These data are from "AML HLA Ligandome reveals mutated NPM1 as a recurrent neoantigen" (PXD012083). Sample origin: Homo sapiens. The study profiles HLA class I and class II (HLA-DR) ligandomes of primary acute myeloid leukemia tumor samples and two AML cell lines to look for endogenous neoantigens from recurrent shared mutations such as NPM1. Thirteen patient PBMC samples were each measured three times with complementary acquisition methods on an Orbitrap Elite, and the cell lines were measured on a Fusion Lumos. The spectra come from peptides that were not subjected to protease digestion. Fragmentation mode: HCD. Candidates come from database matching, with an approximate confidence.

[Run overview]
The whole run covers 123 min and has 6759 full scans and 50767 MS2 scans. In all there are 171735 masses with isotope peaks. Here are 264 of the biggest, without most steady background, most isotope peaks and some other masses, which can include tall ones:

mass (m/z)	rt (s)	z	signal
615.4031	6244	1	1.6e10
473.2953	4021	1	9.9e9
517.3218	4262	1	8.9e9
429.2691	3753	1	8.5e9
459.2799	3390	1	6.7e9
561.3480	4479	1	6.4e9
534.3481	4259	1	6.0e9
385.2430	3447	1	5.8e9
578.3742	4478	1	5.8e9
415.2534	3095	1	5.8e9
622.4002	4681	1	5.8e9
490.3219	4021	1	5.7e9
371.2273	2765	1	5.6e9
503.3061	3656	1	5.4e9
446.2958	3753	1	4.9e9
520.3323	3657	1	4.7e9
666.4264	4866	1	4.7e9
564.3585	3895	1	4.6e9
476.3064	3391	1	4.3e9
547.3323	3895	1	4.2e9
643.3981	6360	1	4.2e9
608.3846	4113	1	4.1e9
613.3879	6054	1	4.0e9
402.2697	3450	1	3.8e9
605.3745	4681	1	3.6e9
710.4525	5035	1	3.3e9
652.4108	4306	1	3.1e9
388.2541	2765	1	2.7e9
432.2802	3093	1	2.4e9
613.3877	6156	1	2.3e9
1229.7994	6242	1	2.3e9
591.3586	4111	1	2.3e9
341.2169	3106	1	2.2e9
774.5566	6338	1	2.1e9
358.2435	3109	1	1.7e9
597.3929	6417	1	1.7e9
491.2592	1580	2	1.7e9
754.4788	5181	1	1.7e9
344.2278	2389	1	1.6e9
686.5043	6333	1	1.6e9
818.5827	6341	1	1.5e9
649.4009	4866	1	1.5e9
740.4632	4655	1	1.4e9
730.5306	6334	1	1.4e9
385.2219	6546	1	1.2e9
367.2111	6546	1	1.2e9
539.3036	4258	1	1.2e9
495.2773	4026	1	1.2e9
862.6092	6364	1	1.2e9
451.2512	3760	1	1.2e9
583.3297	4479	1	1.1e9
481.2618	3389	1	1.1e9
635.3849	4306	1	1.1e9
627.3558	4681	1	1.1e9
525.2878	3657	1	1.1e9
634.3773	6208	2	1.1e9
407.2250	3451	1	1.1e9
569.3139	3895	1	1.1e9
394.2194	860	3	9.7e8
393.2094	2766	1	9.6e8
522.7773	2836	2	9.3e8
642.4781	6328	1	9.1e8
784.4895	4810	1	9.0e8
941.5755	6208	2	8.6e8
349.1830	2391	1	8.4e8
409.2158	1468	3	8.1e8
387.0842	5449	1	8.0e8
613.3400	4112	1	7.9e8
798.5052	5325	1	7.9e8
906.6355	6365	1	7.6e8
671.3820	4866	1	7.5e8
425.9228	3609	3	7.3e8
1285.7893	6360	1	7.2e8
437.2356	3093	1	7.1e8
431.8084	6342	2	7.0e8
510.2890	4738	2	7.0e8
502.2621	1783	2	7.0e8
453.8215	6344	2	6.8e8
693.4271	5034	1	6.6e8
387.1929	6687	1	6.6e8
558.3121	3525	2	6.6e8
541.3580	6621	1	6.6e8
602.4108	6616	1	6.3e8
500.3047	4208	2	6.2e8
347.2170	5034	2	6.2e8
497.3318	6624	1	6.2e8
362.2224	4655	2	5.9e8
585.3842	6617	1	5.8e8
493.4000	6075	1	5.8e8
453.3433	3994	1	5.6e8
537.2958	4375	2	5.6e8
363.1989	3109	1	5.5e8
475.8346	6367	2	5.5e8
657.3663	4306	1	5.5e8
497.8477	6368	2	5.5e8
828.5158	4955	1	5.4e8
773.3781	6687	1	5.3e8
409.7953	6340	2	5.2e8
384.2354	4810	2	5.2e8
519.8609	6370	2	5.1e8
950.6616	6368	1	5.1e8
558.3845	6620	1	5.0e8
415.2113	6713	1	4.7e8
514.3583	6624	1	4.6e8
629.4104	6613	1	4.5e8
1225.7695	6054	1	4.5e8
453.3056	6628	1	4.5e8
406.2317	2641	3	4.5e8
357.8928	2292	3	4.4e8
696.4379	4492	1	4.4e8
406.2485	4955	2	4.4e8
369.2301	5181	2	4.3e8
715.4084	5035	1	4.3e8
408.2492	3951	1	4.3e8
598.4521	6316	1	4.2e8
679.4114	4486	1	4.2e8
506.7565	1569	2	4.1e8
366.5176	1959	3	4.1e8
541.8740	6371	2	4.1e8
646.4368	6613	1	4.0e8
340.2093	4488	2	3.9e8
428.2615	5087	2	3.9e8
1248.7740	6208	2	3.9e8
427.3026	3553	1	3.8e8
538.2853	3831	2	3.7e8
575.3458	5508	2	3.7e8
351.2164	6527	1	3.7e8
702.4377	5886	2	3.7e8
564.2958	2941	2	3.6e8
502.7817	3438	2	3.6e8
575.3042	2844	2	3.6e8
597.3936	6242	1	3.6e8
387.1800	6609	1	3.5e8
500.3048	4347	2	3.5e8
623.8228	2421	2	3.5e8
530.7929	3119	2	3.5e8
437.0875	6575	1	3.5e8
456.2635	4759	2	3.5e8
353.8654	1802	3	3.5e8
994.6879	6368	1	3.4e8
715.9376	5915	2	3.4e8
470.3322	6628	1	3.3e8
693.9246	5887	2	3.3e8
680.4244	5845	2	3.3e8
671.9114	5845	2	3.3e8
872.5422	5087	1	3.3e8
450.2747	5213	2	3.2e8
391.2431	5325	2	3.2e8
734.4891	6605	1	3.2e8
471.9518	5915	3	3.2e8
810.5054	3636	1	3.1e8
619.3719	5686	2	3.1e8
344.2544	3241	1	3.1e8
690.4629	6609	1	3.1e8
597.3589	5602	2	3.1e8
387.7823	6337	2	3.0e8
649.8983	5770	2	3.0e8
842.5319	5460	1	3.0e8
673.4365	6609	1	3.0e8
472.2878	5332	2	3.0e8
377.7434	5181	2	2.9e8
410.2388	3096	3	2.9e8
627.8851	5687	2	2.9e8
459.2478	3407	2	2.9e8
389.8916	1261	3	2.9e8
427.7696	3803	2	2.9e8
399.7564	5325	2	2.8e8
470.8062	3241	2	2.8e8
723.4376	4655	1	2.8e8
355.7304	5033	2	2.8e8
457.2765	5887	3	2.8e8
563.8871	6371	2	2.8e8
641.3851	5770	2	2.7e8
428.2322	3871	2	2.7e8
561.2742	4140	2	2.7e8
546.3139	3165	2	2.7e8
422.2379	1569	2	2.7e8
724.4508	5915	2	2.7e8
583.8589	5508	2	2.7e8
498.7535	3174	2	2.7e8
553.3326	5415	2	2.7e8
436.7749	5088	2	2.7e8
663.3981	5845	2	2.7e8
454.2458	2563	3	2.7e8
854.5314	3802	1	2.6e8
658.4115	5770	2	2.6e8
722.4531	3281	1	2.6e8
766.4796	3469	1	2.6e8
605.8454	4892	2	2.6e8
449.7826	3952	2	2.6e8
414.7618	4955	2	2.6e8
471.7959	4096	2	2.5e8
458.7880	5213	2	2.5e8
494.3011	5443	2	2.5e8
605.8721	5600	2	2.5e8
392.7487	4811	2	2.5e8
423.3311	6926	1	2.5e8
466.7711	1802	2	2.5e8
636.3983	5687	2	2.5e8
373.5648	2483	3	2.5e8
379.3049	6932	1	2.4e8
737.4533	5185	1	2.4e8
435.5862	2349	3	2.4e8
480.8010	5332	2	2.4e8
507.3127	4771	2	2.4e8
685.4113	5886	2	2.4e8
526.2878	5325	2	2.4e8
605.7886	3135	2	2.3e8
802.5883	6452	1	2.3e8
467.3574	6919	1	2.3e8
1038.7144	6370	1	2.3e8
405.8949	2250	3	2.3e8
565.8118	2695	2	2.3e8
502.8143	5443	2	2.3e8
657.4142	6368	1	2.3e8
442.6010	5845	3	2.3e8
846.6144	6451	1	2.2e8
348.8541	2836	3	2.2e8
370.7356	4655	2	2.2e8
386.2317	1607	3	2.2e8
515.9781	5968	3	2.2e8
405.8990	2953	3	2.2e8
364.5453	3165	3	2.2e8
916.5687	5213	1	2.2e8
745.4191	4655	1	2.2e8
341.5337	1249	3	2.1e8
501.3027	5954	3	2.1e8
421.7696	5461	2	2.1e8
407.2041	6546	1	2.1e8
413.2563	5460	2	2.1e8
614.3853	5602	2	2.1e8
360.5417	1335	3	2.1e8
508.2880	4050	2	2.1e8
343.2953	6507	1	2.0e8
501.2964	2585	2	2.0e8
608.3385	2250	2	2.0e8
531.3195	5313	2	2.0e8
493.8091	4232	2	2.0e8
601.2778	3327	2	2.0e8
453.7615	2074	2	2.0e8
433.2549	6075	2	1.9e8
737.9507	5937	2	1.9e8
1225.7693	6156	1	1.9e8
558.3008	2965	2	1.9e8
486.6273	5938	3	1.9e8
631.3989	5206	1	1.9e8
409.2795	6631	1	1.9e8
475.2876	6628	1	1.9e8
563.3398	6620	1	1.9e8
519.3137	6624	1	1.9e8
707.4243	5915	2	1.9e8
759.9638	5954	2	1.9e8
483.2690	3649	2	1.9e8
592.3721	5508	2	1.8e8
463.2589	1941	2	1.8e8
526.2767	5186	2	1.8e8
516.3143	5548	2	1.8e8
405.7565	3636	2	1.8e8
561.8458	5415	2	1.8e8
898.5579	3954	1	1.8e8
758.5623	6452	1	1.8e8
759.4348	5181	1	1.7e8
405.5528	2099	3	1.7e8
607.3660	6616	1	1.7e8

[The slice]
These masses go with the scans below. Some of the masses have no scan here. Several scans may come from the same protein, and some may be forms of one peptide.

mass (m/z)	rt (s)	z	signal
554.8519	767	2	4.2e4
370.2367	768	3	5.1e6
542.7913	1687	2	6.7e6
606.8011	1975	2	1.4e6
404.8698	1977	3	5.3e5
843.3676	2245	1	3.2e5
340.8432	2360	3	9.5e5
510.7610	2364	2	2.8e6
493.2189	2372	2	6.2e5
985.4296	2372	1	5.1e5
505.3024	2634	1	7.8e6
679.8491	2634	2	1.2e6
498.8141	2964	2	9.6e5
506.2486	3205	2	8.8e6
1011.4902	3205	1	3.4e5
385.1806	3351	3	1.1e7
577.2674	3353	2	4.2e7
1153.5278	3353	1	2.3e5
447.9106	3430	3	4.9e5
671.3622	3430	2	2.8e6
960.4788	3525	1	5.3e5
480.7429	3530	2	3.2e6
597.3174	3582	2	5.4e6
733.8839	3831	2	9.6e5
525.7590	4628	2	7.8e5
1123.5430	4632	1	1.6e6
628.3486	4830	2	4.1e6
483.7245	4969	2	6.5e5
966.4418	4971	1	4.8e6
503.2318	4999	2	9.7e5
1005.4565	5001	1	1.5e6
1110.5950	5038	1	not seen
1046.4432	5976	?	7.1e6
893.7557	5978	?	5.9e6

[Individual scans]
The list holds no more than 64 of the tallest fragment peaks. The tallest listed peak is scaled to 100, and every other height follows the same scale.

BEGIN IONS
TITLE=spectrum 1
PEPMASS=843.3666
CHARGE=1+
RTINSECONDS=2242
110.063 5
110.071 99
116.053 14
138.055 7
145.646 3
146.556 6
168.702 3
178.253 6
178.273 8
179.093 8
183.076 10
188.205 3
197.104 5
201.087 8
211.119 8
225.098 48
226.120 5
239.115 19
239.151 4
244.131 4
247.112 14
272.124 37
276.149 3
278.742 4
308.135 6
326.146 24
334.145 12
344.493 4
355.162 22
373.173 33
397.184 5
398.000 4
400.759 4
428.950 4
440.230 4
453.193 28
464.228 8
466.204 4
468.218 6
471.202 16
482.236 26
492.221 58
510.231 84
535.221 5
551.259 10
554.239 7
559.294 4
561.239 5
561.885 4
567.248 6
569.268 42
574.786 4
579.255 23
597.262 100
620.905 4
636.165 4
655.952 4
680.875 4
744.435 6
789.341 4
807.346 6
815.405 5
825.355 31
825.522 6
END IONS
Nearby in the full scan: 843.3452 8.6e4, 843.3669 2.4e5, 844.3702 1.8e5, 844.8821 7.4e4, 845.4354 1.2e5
Plausible peptides:
* [Acetyl]-SAATHSPM 99%
Source protein: BAG family molecular chaperone regulator 3 (BAG3, O95817)
Assigned peaks: 110.071: imm(H), 197.104: HS-CO internal, 201.087: b2+, 211.119: TH-CO internal, 225.098: HS internal, 239.115: TH internal, 244.131: a3+, 247.112: y2+, 272.124: b3+, 308.135: THS-H2O internal, 326.146: THS internal, 334.145: y3+, 355.162: b4-H2O+, 373.173: b4+, 397.184: ATHS internal, 453.193: y4-H2O+, 471.202: y4+, 482.236: a5+, 492.221: b5-H2O+, 510.231: b5+, 554.239: y5-H2O+, 569.268: a6+, 579.255: b6-H2O+, 597.262: b6+, 825.355: p-H2O+

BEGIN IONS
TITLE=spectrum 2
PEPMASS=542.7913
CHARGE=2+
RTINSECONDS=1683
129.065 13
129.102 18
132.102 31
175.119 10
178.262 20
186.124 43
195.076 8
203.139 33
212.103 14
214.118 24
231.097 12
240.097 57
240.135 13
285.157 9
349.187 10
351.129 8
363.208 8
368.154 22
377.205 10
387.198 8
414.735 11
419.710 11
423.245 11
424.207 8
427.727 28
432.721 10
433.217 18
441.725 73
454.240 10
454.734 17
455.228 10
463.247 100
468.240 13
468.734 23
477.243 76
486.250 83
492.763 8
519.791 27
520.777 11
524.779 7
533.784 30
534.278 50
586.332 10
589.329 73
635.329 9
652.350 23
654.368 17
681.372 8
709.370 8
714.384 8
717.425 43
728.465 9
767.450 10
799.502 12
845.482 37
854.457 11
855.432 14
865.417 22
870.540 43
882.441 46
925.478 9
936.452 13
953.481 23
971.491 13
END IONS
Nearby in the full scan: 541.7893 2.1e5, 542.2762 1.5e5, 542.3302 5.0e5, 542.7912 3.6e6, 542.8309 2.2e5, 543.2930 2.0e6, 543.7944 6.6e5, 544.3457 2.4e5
Plausible peptides:
* [Gln->pyro-Glu]-QQQKRTEAL 99%
Source protein: Protein SCO2 homolog, mitochondrial (SCO2, O43819)
Assigned peaks: 132.102: y1+, 203.139: y2+, 212.103: a2+, 231.097: TE internal, 240.097: b2+, 351.129: b3-NH3+, 368.154: b3+, 377.205: b6++, 387.198: RTE internal, 414.735: y7-NH3++, 423.245: y7++, 432.721: b7-H2O++, 441.725: b7++, 468.240: b8-H2O++, 468.734: b8-NH3++, 477.243: b8++, 533.784: p-H2O++, 534.278: p-NH3++, 589.329: y5+, 635.329: b5-NH3+, 652.350: b5+, 717.425: y6+, 845.482: y7+, 865.417: b7-NH3+, 882.441: b7+, 925.478: a8+, 936.452: b8-NH3+, 953.481: b8+
Further peaks fit a co-eluting peptide: NVAAATPAIKK, charge 2, m/z 542.33; its peaks: 214.118: b2+, 285.157: b3+, 728.465: y7+, 799.502: y8+, 870.540: y9+

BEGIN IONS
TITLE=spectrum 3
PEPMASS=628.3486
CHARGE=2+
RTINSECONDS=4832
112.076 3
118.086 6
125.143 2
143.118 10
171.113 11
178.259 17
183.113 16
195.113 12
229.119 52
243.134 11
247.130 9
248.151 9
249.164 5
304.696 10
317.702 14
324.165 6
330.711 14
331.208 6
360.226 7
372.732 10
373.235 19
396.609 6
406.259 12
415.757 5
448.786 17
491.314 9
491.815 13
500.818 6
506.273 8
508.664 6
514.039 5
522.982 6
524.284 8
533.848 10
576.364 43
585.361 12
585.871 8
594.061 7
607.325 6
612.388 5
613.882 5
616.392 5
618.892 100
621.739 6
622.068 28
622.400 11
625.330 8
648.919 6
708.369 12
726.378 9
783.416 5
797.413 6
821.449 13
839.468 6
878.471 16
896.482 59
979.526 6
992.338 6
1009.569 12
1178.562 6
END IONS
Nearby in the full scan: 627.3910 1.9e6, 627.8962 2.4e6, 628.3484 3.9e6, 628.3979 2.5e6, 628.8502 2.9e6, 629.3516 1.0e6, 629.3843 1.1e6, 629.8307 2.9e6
Plausible peptides:
* VSHSLTTLGLEV 99%
Source protein: Lamina-associated polypeptide 2, isoform alpha (TMPO, P42166)
Assigned peaks: 118.086: y1+, 229.119: y2-H2O+, 247.130: y2+, 324.165: b3+, 506.273: b5-H2O+, 524.284: b5+, 607.325: b6-H2O+, 625.330: b6+, 708.369: b7-H2O+, 726.378: b7+, 821.449: b8-H2O+, 839.468: b8+, 878.471: b9-H2O+, 896.482: b9+, 1009.569: b10+

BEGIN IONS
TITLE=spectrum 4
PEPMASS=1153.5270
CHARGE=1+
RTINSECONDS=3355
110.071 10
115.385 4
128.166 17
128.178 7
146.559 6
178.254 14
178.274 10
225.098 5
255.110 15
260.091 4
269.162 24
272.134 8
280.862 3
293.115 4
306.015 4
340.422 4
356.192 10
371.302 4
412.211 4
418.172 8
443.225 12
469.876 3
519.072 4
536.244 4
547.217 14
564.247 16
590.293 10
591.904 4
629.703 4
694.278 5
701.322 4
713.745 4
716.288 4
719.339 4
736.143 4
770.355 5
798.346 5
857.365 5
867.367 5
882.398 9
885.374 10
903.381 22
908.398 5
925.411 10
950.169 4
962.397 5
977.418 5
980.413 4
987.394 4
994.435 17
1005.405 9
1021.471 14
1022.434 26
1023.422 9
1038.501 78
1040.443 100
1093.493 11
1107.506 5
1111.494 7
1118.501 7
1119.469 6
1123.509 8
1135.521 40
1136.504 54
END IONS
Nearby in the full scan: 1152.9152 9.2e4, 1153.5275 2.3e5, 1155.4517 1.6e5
Plausible peptides:
* DRYEFSSHI 99%
Source protein: DNA-binding protein Ikaros (IKZF1, Q13422) (or a close relative)
Assigned peaks: 110.071: imm(H), 225.098: SH internal, 269.162: y2+, 272.134: b2+, 293.115: YE internal, 356.192: y3+, 443.225: y4+, 536.244: a4+, 547.217: b4-NH3+, 564.247: b4+, 590.293: y5+, 694.278: b5-NH3+, 701.322: y6-H2O+, 719.339: y6+, 798.346: b6+, 867.367: b7-H2O+, 882.398: y7+, 885.374: b7+, 994.435: a8+, 1005.405: b8-NH3+, 1021.471: y8-NH3+, 1022.434: b8+, 1038.501: y8+, 1135.521: p-H2O+, 1136.504: p-NH3+

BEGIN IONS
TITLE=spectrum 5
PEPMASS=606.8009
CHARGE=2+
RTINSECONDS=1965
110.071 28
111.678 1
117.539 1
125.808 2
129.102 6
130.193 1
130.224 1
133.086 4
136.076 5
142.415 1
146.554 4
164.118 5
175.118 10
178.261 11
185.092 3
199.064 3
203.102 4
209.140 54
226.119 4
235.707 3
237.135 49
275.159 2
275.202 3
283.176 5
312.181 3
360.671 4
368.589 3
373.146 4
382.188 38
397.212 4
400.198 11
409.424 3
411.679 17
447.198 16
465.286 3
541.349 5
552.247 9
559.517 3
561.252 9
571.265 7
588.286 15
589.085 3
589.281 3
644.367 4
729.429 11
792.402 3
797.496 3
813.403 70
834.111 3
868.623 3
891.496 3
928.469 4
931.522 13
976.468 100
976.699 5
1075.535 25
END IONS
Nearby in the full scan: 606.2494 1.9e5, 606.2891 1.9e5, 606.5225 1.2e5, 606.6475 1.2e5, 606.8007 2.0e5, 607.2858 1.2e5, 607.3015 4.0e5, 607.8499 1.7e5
Plausible peptides:
* HVYPQPGMQR 99%
Source protein: BAG family molecular chaperone regulator 3 (BAG3, O95817)
Assigned peaks: 110.071: imm(H), 136.076: imm(Y), 175.118: y1+, 209.140: a2+, 226.119: PQ internal, 237.135: b2+, 382.188: b3-H2O+, 400.198: b3+, 447.198: b8-NH3++, 571.265: y5-NH3+, 588.286: y5+, 813.403: y7+, 976.468: y8+, 1075.535: y9+

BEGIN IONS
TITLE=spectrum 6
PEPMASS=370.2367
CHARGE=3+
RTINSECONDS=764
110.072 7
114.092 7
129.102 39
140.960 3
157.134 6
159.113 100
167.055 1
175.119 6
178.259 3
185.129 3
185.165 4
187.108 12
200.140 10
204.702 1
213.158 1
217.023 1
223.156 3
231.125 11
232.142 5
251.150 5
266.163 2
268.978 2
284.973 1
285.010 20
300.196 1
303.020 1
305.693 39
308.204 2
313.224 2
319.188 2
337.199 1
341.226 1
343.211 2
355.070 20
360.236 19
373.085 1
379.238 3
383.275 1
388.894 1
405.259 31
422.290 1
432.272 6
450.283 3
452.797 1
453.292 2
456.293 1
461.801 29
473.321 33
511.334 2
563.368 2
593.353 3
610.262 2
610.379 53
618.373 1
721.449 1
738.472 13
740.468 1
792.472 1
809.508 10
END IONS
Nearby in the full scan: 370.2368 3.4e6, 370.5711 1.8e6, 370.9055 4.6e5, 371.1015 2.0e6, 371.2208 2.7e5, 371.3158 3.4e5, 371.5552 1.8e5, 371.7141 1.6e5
Plausible peptides:
* SVIAKHLKGR 99%
Source protein: Transcriptional activator Myb (MYB, P10242)
Assigned peaks: 110.072: imm(H), 157.134: IA-CO internal, 159.113: a2+, 175.119: y1+, 185.129: IA internal, 185.165: VI-CO internal, 187.108: b2+, 200.140: AK internal, 213.158: VI internal, 223.156: HL-CO internal, 232.142: y2+, 251.150: HL internal, 266.163: KH internal, 305.693: y5++, 308.204: y8+++, 313.224: IAK internal, 337.199: AKH internal, 341.226: y9+++, 343.211: y3-NH3+, 360.236: y3+, 405.259: y7++, 450.283: IAKH internal, 453.292: y8-NH3++, 456.293: y4-NH3+, 461.801: y8++, 473.321: y4+, 511.334: y9++, 593.353: y5-NH3+, 610.379: y5+, 618.373: b6-H2O+, 721.449: y6-NH3+, 738.472: y6+, 809.508: y7+

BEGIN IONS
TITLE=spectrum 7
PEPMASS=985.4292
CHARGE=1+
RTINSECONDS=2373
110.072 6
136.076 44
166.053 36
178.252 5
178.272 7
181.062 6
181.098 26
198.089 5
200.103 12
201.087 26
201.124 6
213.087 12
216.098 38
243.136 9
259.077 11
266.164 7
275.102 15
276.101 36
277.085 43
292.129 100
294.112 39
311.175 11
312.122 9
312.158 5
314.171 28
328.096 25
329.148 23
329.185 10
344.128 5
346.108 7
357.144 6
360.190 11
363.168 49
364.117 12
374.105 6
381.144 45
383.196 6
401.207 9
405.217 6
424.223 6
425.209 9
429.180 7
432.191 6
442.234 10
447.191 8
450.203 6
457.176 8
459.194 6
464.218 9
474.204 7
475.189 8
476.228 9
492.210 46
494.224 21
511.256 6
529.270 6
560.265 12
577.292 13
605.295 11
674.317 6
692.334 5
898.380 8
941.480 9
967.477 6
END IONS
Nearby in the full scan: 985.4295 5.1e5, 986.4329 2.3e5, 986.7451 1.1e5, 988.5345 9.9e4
Plausible peptides:
* YQAELSQM[Oxidation] 99%
Source protein: Keratin, type II cytoskeletal 1 (KRT1, P04264) (or a close relative), a common contaminant
Assigned peaks: 136.076: imm(Y), 166.053: y1+, 198.089: SQ-H2O internal, 200.103: QA internal, 201.087: AE internal, 201.124: LS internal, 216.098: SQ internal, 243.136: EL internal, 276.101: y2-H2O+, 292.129: b2+, 294.112: y2+, 314.171: AEL internal, 329.148: QAE internal, 329.185: LSQ internal, 363.168: b3+, 381.144: y3+, 464.218: a4+, 474.204: b4-H2O+, 492.210: b4+, 494.224: y4+, 605.295: b5+, 674.317: b6-H2O+

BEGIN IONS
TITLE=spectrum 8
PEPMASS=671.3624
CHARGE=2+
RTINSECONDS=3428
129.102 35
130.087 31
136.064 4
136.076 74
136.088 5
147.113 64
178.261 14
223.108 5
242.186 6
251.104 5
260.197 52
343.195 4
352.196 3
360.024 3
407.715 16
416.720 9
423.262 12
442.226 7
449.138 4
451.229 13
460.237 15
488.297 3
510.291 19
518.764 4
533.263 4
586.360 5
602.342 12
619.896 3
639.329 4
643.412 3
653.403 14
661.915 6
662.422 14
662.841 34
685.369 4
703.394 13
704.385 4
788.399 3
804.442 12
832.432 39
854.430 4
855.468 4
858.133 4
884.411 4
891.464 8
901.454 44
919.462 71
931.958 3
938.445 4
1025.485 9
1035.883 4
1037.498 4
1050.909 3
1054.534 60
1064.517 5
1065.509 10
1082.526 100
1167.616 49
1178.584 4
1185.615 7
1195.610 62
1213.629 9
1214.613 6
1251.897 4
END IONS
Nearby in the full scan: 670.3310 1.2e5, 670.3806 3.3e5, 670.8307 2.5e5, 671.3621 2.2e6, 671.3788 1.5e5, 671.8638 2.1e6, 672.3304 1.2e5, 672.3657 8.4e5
Plausible peptides:
* RIFANTESYLK 99%
Source protein: Nuclear cap-binding protein subunit 1 (NCBP1, Q09161)
Assigned peaks: 129.102: y1-H2O+, 130.087: y1-NH3+, 136.076: imm(Y), 147.113: y1+, 223.108: SY-CO internal, 242.186: y2-H2O+, 251.104: SY internal, 260.197: y2+, 343.195: b6-H2O++, 352.196: b6++, 407.715: b7-H2O++, 416.720: b7++, 423.262: y3+, 451.229: b8-H2O++, 460.237: b8++, 488.297: b4+, 510.291: y4+, 602.342: b5+, 639.329: y5+, 662.841: p-NH3++, 703.394: b6+, 804.442: a7+, 832.432: b7+, 854.430: y7+, 891.464: a8+, 901.454: b8-H2O+, 919.462: b8+, 1054.534: y9-H2O+, 1064.517: b9-H2O+, 1065.509: b9-NH3+, 1082.526: b9+, 1167.616: y10-H2O+, 1178.584: b10-NH3+, 1185.615: y10+, 1195.610: b10+

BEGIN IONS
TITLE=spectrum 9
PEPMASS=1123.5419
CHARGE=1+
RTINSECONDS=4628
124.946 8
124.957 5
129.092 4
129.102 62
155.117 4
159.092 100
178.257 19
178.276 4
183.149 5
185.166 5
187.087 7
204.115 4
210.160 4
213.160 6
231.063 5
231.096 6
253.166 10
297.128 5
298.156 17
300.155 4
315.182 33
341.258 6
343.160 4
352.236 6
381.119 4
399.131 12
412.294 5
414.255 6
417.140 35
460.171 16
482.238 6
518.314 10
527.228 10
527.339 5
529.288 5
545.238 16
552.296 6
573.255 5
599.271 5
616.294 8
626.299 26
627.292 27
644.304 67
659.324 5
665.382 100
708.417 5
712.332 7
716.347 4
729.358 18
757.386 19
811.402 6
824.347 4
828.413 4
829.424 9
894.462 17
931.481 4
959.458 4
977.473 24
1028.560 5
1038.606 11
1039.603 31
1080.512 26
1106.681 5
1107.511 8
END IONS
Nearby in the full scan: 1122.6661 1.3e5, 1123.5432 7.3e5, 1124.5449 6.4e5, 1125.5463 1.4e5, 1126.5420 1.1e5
Plausible peptides:
* DDWKVIANY 98%
Source protein: Transcriptional activator Myb (MYB, P10242)
Assigned peaks: 159.092: imm(W), 231.063: b2+, 341.258: KVI internal, 412.294: KVIA internal, 417.140: b3+, 527.228: b4-H2O+, 545.238: b4+, 626.299: b5-H2O+, 644.304: b5+, 757.386: b6+, 811.402: b7-NH3+, 828.413: b7+

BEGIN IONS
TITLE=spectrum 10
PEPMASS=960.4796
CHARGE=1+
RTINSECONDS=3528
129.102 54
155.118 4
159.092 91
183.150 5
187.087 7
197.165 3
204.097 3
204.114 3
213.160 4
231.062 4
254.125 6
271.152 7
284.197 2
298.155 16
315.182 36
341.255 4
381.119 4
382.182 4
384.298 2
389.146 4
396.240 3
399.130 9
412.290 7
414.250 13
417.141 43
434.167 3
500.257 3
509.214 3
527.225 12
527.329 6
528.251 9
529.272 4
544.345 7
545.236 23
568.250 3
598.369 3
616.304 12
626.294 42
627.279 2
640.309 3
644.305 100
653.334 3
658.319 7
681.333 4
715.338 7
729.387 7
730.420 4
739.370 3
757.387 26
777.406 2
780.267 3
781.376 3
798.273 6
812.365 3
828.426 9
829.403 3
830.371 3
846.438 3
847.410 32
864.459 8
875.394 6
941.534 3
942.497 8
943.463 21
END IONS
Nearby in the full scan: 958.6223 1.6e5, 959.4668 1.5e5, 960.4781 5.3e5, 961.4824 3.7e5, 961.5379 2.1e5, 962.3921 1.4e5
Relative to scan 9, this peptide measures about 163.06 Da lighter. The peaks in common include scan 9's b2+, b3+, b4+, b5+, b6+ and b7+.
Plausible peptides:
* DDWKVIAN 99%
Source protein: Transcriptional activator Myb (MYB, P10242)
Assigned peaks: 159.092: imm(W), 204.097: y2+, 213.160: VI internal, 231.062: b2+, 284.197: VIA internal, 315.182: WK internal, 341.255: KVI internal, 389.146: a3+, 412.290: KVIA internal, 414.250: WKV internal, 417.141: b3+, 527.225: b4-H2O+, 544.345: y5+, 545.236: b4+, 626.294: b5-H2O+, 627.279: b5-NH3+, 644.305: b5+, 730.420: y6+, 757.387: b6+, 828.426: b7+

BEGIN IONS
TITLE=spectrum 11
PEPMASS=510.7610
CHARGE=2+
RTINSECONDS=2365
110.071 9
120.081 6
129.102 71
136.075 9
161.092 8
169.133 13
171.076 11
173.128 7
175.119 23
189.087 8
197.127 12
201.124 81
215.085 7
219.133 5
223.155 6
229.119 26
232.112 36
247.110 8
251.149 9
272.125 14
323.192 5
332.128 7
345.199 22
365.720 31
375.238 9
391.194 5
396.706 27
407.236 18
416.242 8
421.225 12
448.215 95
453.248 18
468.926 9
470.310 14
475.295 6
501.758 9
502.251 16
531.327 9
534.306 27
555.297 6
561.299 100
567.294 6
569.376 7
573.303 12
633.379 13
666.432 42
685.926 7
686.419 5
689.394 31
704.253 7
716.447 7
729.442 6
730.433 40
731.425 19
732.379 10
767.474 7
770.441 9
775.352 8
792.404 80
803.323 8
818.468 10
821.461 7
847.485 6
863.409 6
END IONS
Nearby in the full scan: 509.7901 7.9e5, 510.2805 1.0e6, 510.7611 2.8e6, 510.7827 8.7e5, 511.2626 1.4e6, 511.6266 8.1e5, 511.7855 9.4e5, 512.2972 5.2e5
Plausible peptides:
* DLCKIGSER 99%
Source protein: DNA-binding protein Ikaros (IKZF1, Q13422)
Assigned peaks: 175.119: y1+, 201.124: a2+, 229.119: b2+, 232.112: CK internal, 332.128: b3+, 345.199: y6++, 391.194: y3+, 396.706: y7++, 448.215: y4+, 453.248: y8++, 501.758: p-H2O++, 502.251: p-NH3++, 555.297: b5-H2O+, 561.299: y5+, 573.303: b5+, 689.394: y6+, 792.404: y7+

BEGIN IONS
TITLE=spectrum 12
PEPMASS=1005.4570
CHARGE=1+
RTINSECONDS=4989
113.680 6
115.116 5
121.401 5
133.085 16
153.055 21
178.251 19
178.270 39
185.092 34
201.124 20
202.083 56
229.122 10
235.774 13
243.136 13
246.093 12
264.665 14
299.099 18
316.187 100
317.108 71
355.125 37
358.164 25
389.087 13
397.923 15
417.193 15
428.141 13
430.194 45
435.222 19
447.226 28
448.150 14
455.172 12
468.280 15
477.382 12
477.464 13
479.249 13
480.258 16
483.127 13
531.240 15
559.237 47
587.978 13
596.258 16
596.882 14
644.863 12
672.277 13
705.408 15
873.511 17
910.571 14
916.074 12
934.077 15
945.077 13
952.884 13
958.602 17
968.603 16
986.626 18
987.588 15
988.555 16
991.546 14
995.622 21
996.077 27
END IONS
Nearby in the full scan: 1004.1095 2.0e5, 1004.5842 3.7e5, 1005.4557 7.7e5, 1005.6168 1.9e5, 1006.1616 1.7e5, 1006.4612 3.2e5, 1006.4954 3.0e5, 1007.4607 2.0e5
Plausible peptides:
* NSDLEMPSL 99%
Source protein: Transcriptional activator Myb (MYB, P10242)
Assigned peaks: 201.124: y2-H2O+, 202.083: b2+, 316.187: y3+, 317.108: b3+, 358.164: DLE internal, 430.194: b4+, 447.226: y4+, 531.240: a5+, 559.237: b5+

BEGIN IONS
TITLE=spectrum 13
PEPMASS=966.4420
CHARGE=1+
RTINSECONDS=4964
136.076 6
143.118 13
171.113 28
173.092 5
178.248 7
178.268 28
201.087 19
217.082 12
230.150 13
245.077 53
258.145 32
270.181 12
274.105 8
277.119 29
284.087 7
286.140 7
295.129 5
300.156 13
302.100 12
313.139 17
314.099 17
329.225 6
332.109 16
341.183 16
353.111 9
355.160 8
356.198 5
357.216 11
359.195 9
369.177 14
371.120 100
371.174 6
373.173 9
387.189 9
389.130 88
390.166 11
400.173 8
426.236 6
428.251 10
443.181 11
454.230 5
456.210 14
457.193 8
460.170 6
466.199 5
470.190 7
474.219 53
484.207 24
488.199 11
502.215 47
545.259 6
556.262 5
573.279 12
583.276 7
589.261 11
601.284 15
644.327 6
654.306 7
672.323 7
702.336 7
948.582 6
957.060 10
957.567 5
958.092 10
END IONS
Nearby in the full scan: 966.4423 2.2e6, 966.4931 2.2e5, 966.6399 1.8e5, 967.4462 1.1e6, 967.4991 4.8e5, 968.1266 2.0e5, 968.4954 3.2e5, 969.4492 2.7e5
Plausible peptides:
* DESGIVAEF 99%
Source protein: Transcriptional activator Myb (MYB, P10242)
Assigned peaks: 217.082: a2+, 245.077: b2+, 258.145: SGI internal, 270.181: GIV internal, 274.105: ESG internal, 277.119: y2-H2O+, 295.129: y2+, 300.156: VAE internal, 332.109: b3+, 357.216: SGIV internal, 371.120: b4-H2O+, 387.189: ESGI internal, 389.130: b4+, 474.219: a5+, 484.207: b5-H2O+, 502.215: b5+, 583.276: b6-H2O+, 601.284: b6+, 644.327: a7+, 654.306: b7-H2O+, 672.323: b7+

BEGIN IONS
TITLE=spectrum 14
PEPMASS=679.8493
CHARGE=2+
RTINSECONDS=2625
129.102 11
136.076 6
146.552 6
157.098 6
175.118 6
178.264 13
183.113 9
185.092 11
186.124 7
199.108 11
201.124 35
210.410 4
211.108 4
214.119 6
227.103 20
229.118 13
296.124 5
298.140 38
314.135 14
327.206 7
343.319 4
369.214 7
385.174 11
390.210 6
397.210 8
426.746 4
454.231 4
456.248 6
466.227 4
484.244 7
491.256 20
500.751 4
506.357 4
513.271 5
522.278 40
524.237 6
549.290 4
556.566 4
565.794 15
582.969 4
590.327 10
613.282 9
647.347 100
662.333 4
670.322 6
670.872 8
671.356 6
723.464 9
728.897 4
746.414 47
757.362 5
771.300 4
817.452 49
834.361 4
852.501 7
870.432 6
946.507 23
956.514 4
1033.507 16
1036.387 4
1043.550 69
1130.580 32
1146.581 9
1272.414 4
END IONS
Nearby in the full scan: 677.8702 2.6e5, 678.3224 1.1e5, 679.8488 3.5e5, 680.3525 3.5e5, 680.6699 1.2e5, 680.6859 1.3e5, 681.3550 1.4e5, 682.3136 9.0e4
Plausible peptides:
* EVSPEAVGVTSQR 99%
Source protein: Transcription intermediary factor 1-alpha (TRIM24, O15164)
Assigned peaks: 129.102: VG-CO internal, 157.098: VG internal, 175.118: y1+, 185.092: SP internal, 199.108: PE-CO internal, 201.124: a2+, 211.108: b2-H2O+, 227.103: PE internal, 229.118: b2+, 296.124: SPE-H2O internal, 298.140: b3-H2O+, 314.135: SPE internal, 385.174: SPEA internal, 390.210: y3+, 397.210: PEAV internal, 454.231: PEAVG internal, 491.256: y4+, 513.271: y10-H2O++, 522.278: y10++, 524.237: b5-H2O+, 565.794: y11++, 590.327: y5+, 613.282: b6+, 647.347: y6+, 746.414: y7+, 817.452: y8+, 1043.550: y10+, 1130.580: y11+

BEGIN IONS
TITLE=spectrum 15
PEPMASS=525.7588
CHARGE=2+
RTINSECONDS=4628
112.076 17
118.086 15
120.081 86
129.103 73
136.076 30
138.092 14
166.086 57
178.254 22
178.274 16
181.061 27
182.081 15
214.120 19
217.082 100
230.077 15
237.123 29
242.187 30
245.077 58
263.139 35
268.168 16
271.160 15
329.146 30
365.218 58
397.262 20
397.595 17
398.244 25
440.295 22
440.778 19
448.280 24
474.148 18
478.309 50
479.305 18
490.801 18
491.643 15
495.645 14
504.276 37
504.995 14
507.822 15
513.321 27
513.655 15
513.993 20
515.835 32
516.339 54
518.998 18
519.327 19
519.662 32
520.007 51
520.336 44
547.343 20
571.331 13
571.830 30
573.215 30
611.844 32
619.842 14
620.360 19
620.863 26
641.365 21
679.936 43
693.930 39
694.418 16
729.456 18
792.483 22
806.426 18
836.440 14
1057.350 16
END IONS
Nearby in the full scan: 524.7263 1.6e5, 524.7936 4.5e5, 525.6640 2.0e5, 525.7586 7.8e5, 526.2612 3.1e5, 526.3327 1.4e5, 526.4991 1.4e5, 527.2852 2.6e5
Plausible peptides:
* DEDNVLKAF 99%
Source protein: Transcriptional activator Myb (MYB, P10242)
Assigned peaks: 120.081: imm(F), 166.086: y1+, 217.082: a2+, 237.123: y2+, 245.077: b2+, 329.146: DNV internal, 365.218: y3+, 474.148: b4+, 573.215: b5+

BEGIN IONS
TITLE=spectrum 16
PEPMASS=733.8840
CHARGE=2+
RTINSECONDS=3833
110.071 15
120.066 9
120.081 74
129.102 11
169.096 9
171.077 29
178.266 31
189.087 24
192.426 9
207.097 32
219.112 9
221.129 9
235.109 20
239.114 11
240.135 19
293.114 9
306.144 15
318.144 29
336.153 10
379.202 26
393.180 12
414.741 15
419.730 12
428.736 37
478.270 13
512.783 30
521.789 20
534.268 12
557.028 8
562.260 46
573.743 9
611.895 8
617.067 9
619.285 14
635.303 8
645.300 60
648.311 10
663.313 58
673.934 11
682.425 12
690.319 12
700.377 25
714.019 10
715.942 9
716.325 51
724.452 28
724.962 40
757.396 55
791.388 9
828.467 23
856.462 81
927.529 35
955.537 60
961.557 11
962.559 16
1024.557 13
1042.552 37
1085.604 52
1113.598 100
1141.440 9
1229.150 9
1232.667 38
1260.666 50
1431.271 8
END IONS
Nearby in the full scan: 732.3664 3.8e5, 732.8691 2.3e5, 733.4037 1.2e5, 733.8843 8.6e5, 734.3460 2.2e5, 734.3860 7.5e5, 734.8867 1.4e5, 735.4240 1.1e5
Plausible peptides:
* RLSNTQGVVSAFST 99%
Source protein: ATP synthase peripheral stalk subunit OSCP, mitochondrial (ATP5PO, P48047)
Assigned peaks: 120.066: y1+, 120.081: imm(F), 189.087: y2-H2O+, 207.097: y2+, 219.112: AF internal, 235.109: FS internal, 306.144: SAF internal, 336.153: y3-H2O+, 379.202: b7++, 393.180: SAFS internal, 419.730: b8-H2O++, 428.736: b8++, 478.270: b9++, 512.783: b10-H2O++, 521.789: b10++, 700.377: b6+, 757.396: b7+, 828.467: a8+, 856.462: b8+, 955.537: b9+, 1024.557: b10-H2O+, 1042.552: b10+, 1085.604: a11+, 1113.598: b11+, 1260.666: b12+

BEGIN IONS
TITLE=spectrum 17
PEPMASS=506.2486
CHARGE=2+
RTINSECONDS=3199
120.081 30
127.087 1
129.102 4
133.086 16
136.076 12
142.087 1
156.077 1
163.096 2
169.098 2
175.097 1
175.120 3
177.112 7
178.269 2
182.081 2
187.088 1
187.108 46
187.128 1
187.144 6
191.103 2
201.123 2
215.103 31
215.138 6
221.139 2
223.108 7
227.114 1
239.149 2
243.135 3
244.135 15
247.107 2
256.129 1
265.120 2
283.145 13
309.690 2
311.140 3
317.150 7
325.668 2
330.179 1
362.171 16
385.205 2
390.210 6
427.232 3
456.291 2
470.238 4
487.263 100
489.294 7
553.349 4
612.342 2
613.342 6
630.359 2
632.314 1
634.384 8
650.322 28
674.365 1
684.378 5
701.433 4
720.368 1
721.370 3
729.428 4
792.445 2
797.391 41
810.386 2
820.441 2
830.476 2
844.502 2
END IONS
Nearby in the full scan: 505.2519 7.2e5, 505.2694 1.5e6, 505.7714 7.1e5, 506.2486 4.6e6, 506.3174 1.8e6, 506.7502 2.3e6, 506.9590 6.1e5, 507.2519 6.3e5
Plausible peptides:
* DVFYPGTGR 99%
Source protein: Nuclear factor 1 X-type (NFIX, Q14938)
Assigned peaks: 120.081: imm(F), 136.076: imm(Y), 175.120: y1+, 187.108: a2+, 215.103: b2+, 244.135: y5++, 256.129: PGT internal, 283.145: FY-CO internal, 311.140: FY internal, 317.150: y6-NH3++, 325.668: y6++, 362.171: b3+, 390.210: y4+, 470.238: y5-NH3+, 487.263: y5+, 632.314: y6-H2O+, 650.322: y6+, 797.391: y7+

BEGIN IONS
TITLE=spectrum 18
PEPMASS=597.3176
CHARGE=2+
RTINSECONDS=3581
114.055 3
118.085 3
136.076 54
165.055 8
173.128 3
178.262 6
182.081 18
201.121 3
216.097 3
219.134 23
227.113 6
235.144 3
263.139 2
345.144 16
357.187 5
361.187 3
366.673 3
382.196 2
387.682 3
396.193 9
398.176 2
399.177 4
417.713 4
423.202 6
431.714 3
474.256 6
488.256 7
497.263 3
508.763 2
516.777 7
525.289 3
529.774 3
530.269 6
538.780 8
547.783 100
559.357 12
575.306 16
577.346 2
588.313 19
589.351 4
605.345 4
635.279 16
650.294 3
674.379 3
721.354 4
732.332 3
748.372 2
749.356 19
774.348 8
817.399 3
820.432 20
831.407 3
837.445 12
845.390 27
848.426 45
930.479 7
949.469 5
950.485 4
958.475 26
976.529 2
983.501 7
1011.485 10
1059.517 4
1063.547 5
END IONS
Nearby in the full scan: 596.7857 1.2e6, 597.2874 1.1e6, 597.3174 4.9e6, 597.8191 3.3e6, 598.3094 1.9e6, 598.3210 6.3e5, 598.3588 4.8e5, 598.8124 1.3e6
Plausible peptides:
* [Acetyl]-ASRYDRAITV 99%
Source protein: Proteasome subunit alpha-type 8 (PSMA8, Q8TAA3)
Assigned peaks: 114.055: b1+, 118.085: y1+, 136.076: imm(Y), 201.121: y2-H2O+, 219.134: y2+, 357.187: b3+, 387.682: b6-NH3++, 396.193: b6++, 423.202: b7-NH3++, 431.714: b7++, 488.256: b8++, 529.774: b9-H2O++, 530.269: b9-NH3++, 538.780: b9++, 559.357: y5+, 588.313: p-H2O++, 635.279: b5+, 674.379: y6+, 774.348: b6-NH3+, 820.432: y7-NH3+, 837.445: y7+, 845.390: b7-NH3+, 958.475: b8-NH3+, 976.529: y8-NH3+, 1059.517: b9-NH3+, 1063.547: y9-NH3+

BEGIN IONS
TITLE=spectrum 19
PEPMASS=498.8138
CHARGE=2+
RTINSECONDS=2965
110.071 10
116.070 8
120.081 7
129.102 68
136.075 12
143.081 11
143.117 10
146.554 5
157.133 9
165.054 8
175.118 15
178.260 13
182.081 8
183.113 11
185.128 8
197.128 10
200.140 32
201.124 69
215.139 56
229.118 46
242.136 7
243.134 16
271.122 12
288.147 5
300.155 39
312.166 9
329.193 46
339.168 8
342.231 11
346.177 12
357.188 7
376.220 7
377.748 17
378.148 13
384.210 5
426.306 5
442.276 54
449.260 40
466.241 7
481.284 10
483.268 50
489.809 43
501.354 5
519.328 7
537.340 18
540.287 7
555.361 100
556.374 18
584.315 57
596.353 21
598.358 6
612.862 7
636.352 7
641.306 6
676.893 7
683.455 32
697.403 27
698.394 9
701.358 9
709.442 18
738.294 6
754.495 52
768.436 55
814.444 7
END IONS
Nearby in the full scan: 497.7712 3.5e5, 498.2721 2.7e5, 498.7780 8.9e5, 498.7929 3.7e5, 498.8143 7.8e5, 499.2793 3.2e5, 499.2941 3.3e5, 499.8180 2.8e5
Plausible peptides:
* EIAKLLPGR 98%
Source protein: Transcriptional activator Myb (MYB, P10242) (or a close relative)
Assigned peaks: 175.118: y1+, 215.139: a2+, 243.134: b2+, 312.166: y3-NH3+, 329.193: y3+, 342.231: y6++, 377.748: y7++, 426.306: IAKL internal, 442.276: y4+, 489.809: p-H2O++, 537.340: b5-H2O+, 683.455: y6+, 754.495: y7+

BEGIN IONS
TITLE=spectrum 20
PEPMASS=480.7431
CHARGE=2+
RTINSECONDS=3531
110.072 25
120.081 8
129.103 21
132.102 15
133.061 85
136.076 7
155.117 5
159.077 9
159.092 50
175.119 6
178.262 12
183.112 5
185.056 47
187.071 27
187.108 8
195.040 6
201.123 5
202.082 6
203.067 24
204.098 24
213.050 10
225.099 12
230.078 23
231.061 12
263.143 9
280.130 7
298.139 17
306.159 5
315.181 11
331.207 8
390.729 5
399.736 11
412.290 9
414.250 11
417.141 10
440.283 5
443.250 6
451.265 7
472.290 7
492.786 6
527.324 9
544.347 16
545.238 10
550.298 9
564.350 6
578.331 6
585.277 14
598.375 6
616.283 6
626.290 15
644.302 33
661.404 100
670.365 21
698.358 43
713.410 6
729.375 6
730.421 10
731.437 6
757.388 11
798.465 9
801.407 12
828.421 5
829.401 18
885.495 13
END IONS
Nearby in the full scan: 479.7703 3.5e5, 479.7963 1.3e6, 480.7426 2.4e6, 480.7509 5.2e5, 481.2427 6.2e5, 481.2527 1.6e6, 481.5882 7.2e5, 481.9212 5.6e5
The same neutral mass as scan 10, at another charge and at about the same time. Shared peaks include scan 10's b3+, b4+, b5+, b6+, b7+, y2+, y5+ and y6+.
Plausible peptides:
* DDWKVIAN 99%
Source protein: Transcriptional activator Myb (MYB, P10242)
Assigned peaks: 133.061: y1+, 159.092: imm(W), 187.071: y2-NH3+, 203.067: a2+, 204.098: y2+, 213.050: b2-H2O+, 231.061: b2+, 412.290: KVIA internal, 414.250: WKV internal, 417.141: b3+, 527.324: y5-NH3+, 544.347: y5+, 545.238: b4+, 626.290: b5-H2O+, 644.302: b5+, 730.421: y6+, 757.388: b6+, 828.421: b7+
Further peaks fit a co-eluting peptide: DNIDVSHPIIYR, charge 3, m/z 481.25; its peaks: 175.119: y1+, 230.078: b2+, 451.265: y3+, 564.350: y4+, 661.404: y5+, 798.465: y6+, 885.495: y7+

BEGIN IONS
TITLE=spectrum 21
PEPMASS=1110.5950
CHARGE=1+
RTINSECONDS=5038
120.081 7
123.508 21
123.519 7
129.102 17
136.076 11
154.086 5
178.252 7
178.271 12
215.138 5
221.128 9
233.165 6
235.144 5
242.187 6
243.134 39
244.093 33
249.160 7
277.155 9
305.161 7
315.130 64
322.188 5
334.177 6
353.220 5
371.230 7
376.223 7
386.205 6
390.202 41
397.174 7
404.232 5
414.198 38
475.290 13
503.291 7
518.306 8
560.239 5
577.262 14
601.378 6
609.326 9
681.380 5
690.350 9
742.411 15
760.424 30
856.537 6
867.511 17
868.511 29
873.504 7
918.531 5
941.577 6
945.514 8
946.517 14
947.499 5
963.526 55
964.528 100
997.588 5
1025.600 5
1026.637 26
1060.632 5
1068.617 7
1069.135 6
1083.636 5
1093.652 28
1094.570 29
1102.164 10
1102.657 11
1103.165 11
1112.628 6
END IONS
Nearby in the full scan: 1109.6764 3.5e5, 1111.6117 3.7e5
Plausible peptides:
* NEAVYLVRF 99%
Source protein: Nuclear cap-binding protein subunit 1 (NCBP1, Q09161)
Assigned peaks: 120.081: imm(F), 136.076: imm(Y), 244.093: b2+, 315.130: b3+, 322.188: y2+, 334.177: AVY internal, 376.223: VYL internal, 386.205: a4+, 397.174: b4-NH3+, 414.198: b4+, 475.290: VYLV internal, 560.239: b5-NH3+, 577.262: b5+, 690.350: b6+, 867.511: y7+, 945.514: b8+

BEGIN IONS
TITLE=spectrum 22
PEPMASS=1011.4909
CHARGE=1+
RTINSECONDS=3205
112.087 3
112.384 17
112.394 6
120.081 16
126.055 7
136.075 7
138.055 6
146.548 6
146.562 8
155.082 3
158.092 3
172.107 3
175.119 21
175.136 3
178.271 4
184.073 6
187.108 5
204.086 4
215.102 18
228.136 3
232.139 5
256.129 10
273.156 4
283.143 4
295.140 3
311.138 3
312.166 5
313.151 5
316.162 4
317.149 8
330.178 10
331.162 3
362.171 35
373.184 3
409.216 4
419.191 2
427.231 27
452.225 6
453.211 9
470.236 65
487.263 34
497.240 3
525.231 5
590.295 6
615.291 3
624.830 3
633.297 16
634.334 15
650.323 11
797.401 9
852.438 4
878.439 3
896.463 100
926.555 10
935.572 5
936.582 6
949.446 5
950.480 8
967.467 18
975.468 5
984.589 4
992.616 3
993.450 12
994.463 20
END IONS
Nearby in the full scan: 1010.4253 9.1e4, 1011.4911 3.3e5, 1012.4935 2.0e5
Same neutral mass as scan 17, in a different charge state and at about the same time. The peaks in common include scan 17's b2+, b3+, y1+, y5+, y6+ and y7+.
Plausible peptides:
* DVFYPGTGR 99%
Source protein: Nuclear factor 1 X-type (NFIX, Q14938)
Assigned peaks: 112.087: imm(R-NH3), 120.081: imm(F), 136.075: imm(Y), 155.082: PG internal, 175.119: y1+, 187.108: a2+, 215.102: b2+, 232.139: y2+, 256.129: PGT internal, 283.143: FY-CO internal, 311.138: FY internal, 313.151: PGTG internal, 362.171: b3+, 373.184: y4-NH3+, 419.191: YPGT internal, 470.236: y5-NH3+, 487.263: y5+, 497.240: a4+, 525.231: b4+, 633.297: y6-NH3+, 650.323: y6+, 797.401: y7+, 878.439: y8-H2O+, 896.463: y8+, 994.463: p-NH3+

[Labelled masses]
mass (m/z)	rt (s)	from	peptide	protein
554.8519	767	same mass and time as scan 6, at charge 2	SVIAKHLKGR	MYB
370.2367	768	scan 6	SVIAKHLKGR	MYB
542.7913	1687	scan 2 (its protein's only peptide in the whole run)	[Gln->pyro-Glu]-QQQKRTEAL	SCO2 (rests on one peptide)
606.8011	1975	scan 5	HVYPQPGMQR	BAG3
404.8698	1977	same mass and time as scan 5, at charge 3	HVYPQPGMQR	BAG3
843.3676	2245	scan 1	[Acetyl]-SAATHSPM	BAG3
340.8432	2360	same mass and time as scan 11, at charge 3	DLCKIGSER	IKZF1
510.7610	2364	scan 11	DLCKIGSER	IKZF1
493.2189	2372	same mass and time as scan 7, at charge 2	YQAELSQM[Oxidation]	KRT1 (or a close relative), a contaminant
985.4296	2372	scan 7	YQAELSQM[Oxidation]	KRT1 (or a close relative), a contaminant
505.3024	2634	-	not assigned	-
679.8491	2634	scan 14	EVSPEAVGVTSQR	TRIM24
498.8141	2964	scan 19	EIAKLLPGR	MYB (or a close relative)
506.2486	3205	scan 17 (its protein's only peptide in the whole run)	DVFYPGTGR	NFIX (rests on one peptide)
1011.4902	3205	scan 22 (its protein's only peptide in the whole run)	DVFYPGTGR	NFIX (rests on one peptide)
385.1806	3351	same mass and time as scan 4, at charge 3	DRYEFSSHI	IKZF1 (or a close relative)
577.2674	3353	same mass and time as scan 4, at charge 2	DRYEFSSHI	IKZF1 (or a close relative)
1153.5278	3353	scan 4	DRYEFSSHI	IKZF1 (or a close relative)
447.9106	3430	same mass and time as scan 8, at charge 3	RIFANTESYLK	NCBP1
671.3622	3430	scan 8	RIFANTESYLK	NCBP1
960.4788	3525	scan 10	DDWKVIAN	MYB
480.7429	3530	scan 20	DDWKVIAN	MYB
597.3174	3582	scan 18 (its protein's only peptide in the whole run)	[Acetyl]-ASRYDRAITV	PSMA8 (rests on one peptide)
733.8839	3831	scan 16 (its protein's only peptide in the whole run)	RLSNTQGVVSAFST	ATP5PO (rests on one peptide)
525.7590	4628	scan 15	DEDNVLKAF	MYB
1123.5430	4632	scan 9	DDWKVIANY	MYB
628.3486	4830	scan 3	VSHSLTTLGLEV	TMPO
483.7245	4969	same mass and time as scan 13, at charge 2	DESGIVAEF	MYB
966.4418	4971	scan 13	DESGIVAEF	MYB
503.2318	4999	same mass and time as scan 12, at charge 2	NSDLEMPSL	MYB
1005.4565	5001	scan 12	NSDLEMPSL	MYB
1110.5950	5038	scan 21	NEAVYLVRF	NCBP1
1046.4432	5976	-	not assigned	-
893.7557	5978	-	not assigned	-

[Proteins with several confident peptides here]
- Scans 1 and 5: 2 peptides of BAG family molecular chaperone regulator 3 (BAG3, O95817). These scans cover residues 2-9 and 112-121 of its 575 residues.
- Scans 4 and 11: 2 peptides of DNA-binding protein Ikaros (IKZF1, Q13422). These scans cover residues 252-260 and 501-509 of its 519 residues. 1 of the peptides could also come from a close relative.
- Scans 6, 9, 10, 12, 13, 15, 19 and 20: 7 peptides of Transcriptional activator Myb (MYB, P10242). These scans cover residues 61-69, 116-125, 168-176, 411-419, 507-515 and 581-589 of its 640 residues. 1 of the peptides could also come from a close relative.
- Scans 8 and 21: 2 peptides of Nuclear cap-binding protein subunit 1 (NCBP1, Q09161). These scans cover residues 122-130 and 194-204 of its 790 residues.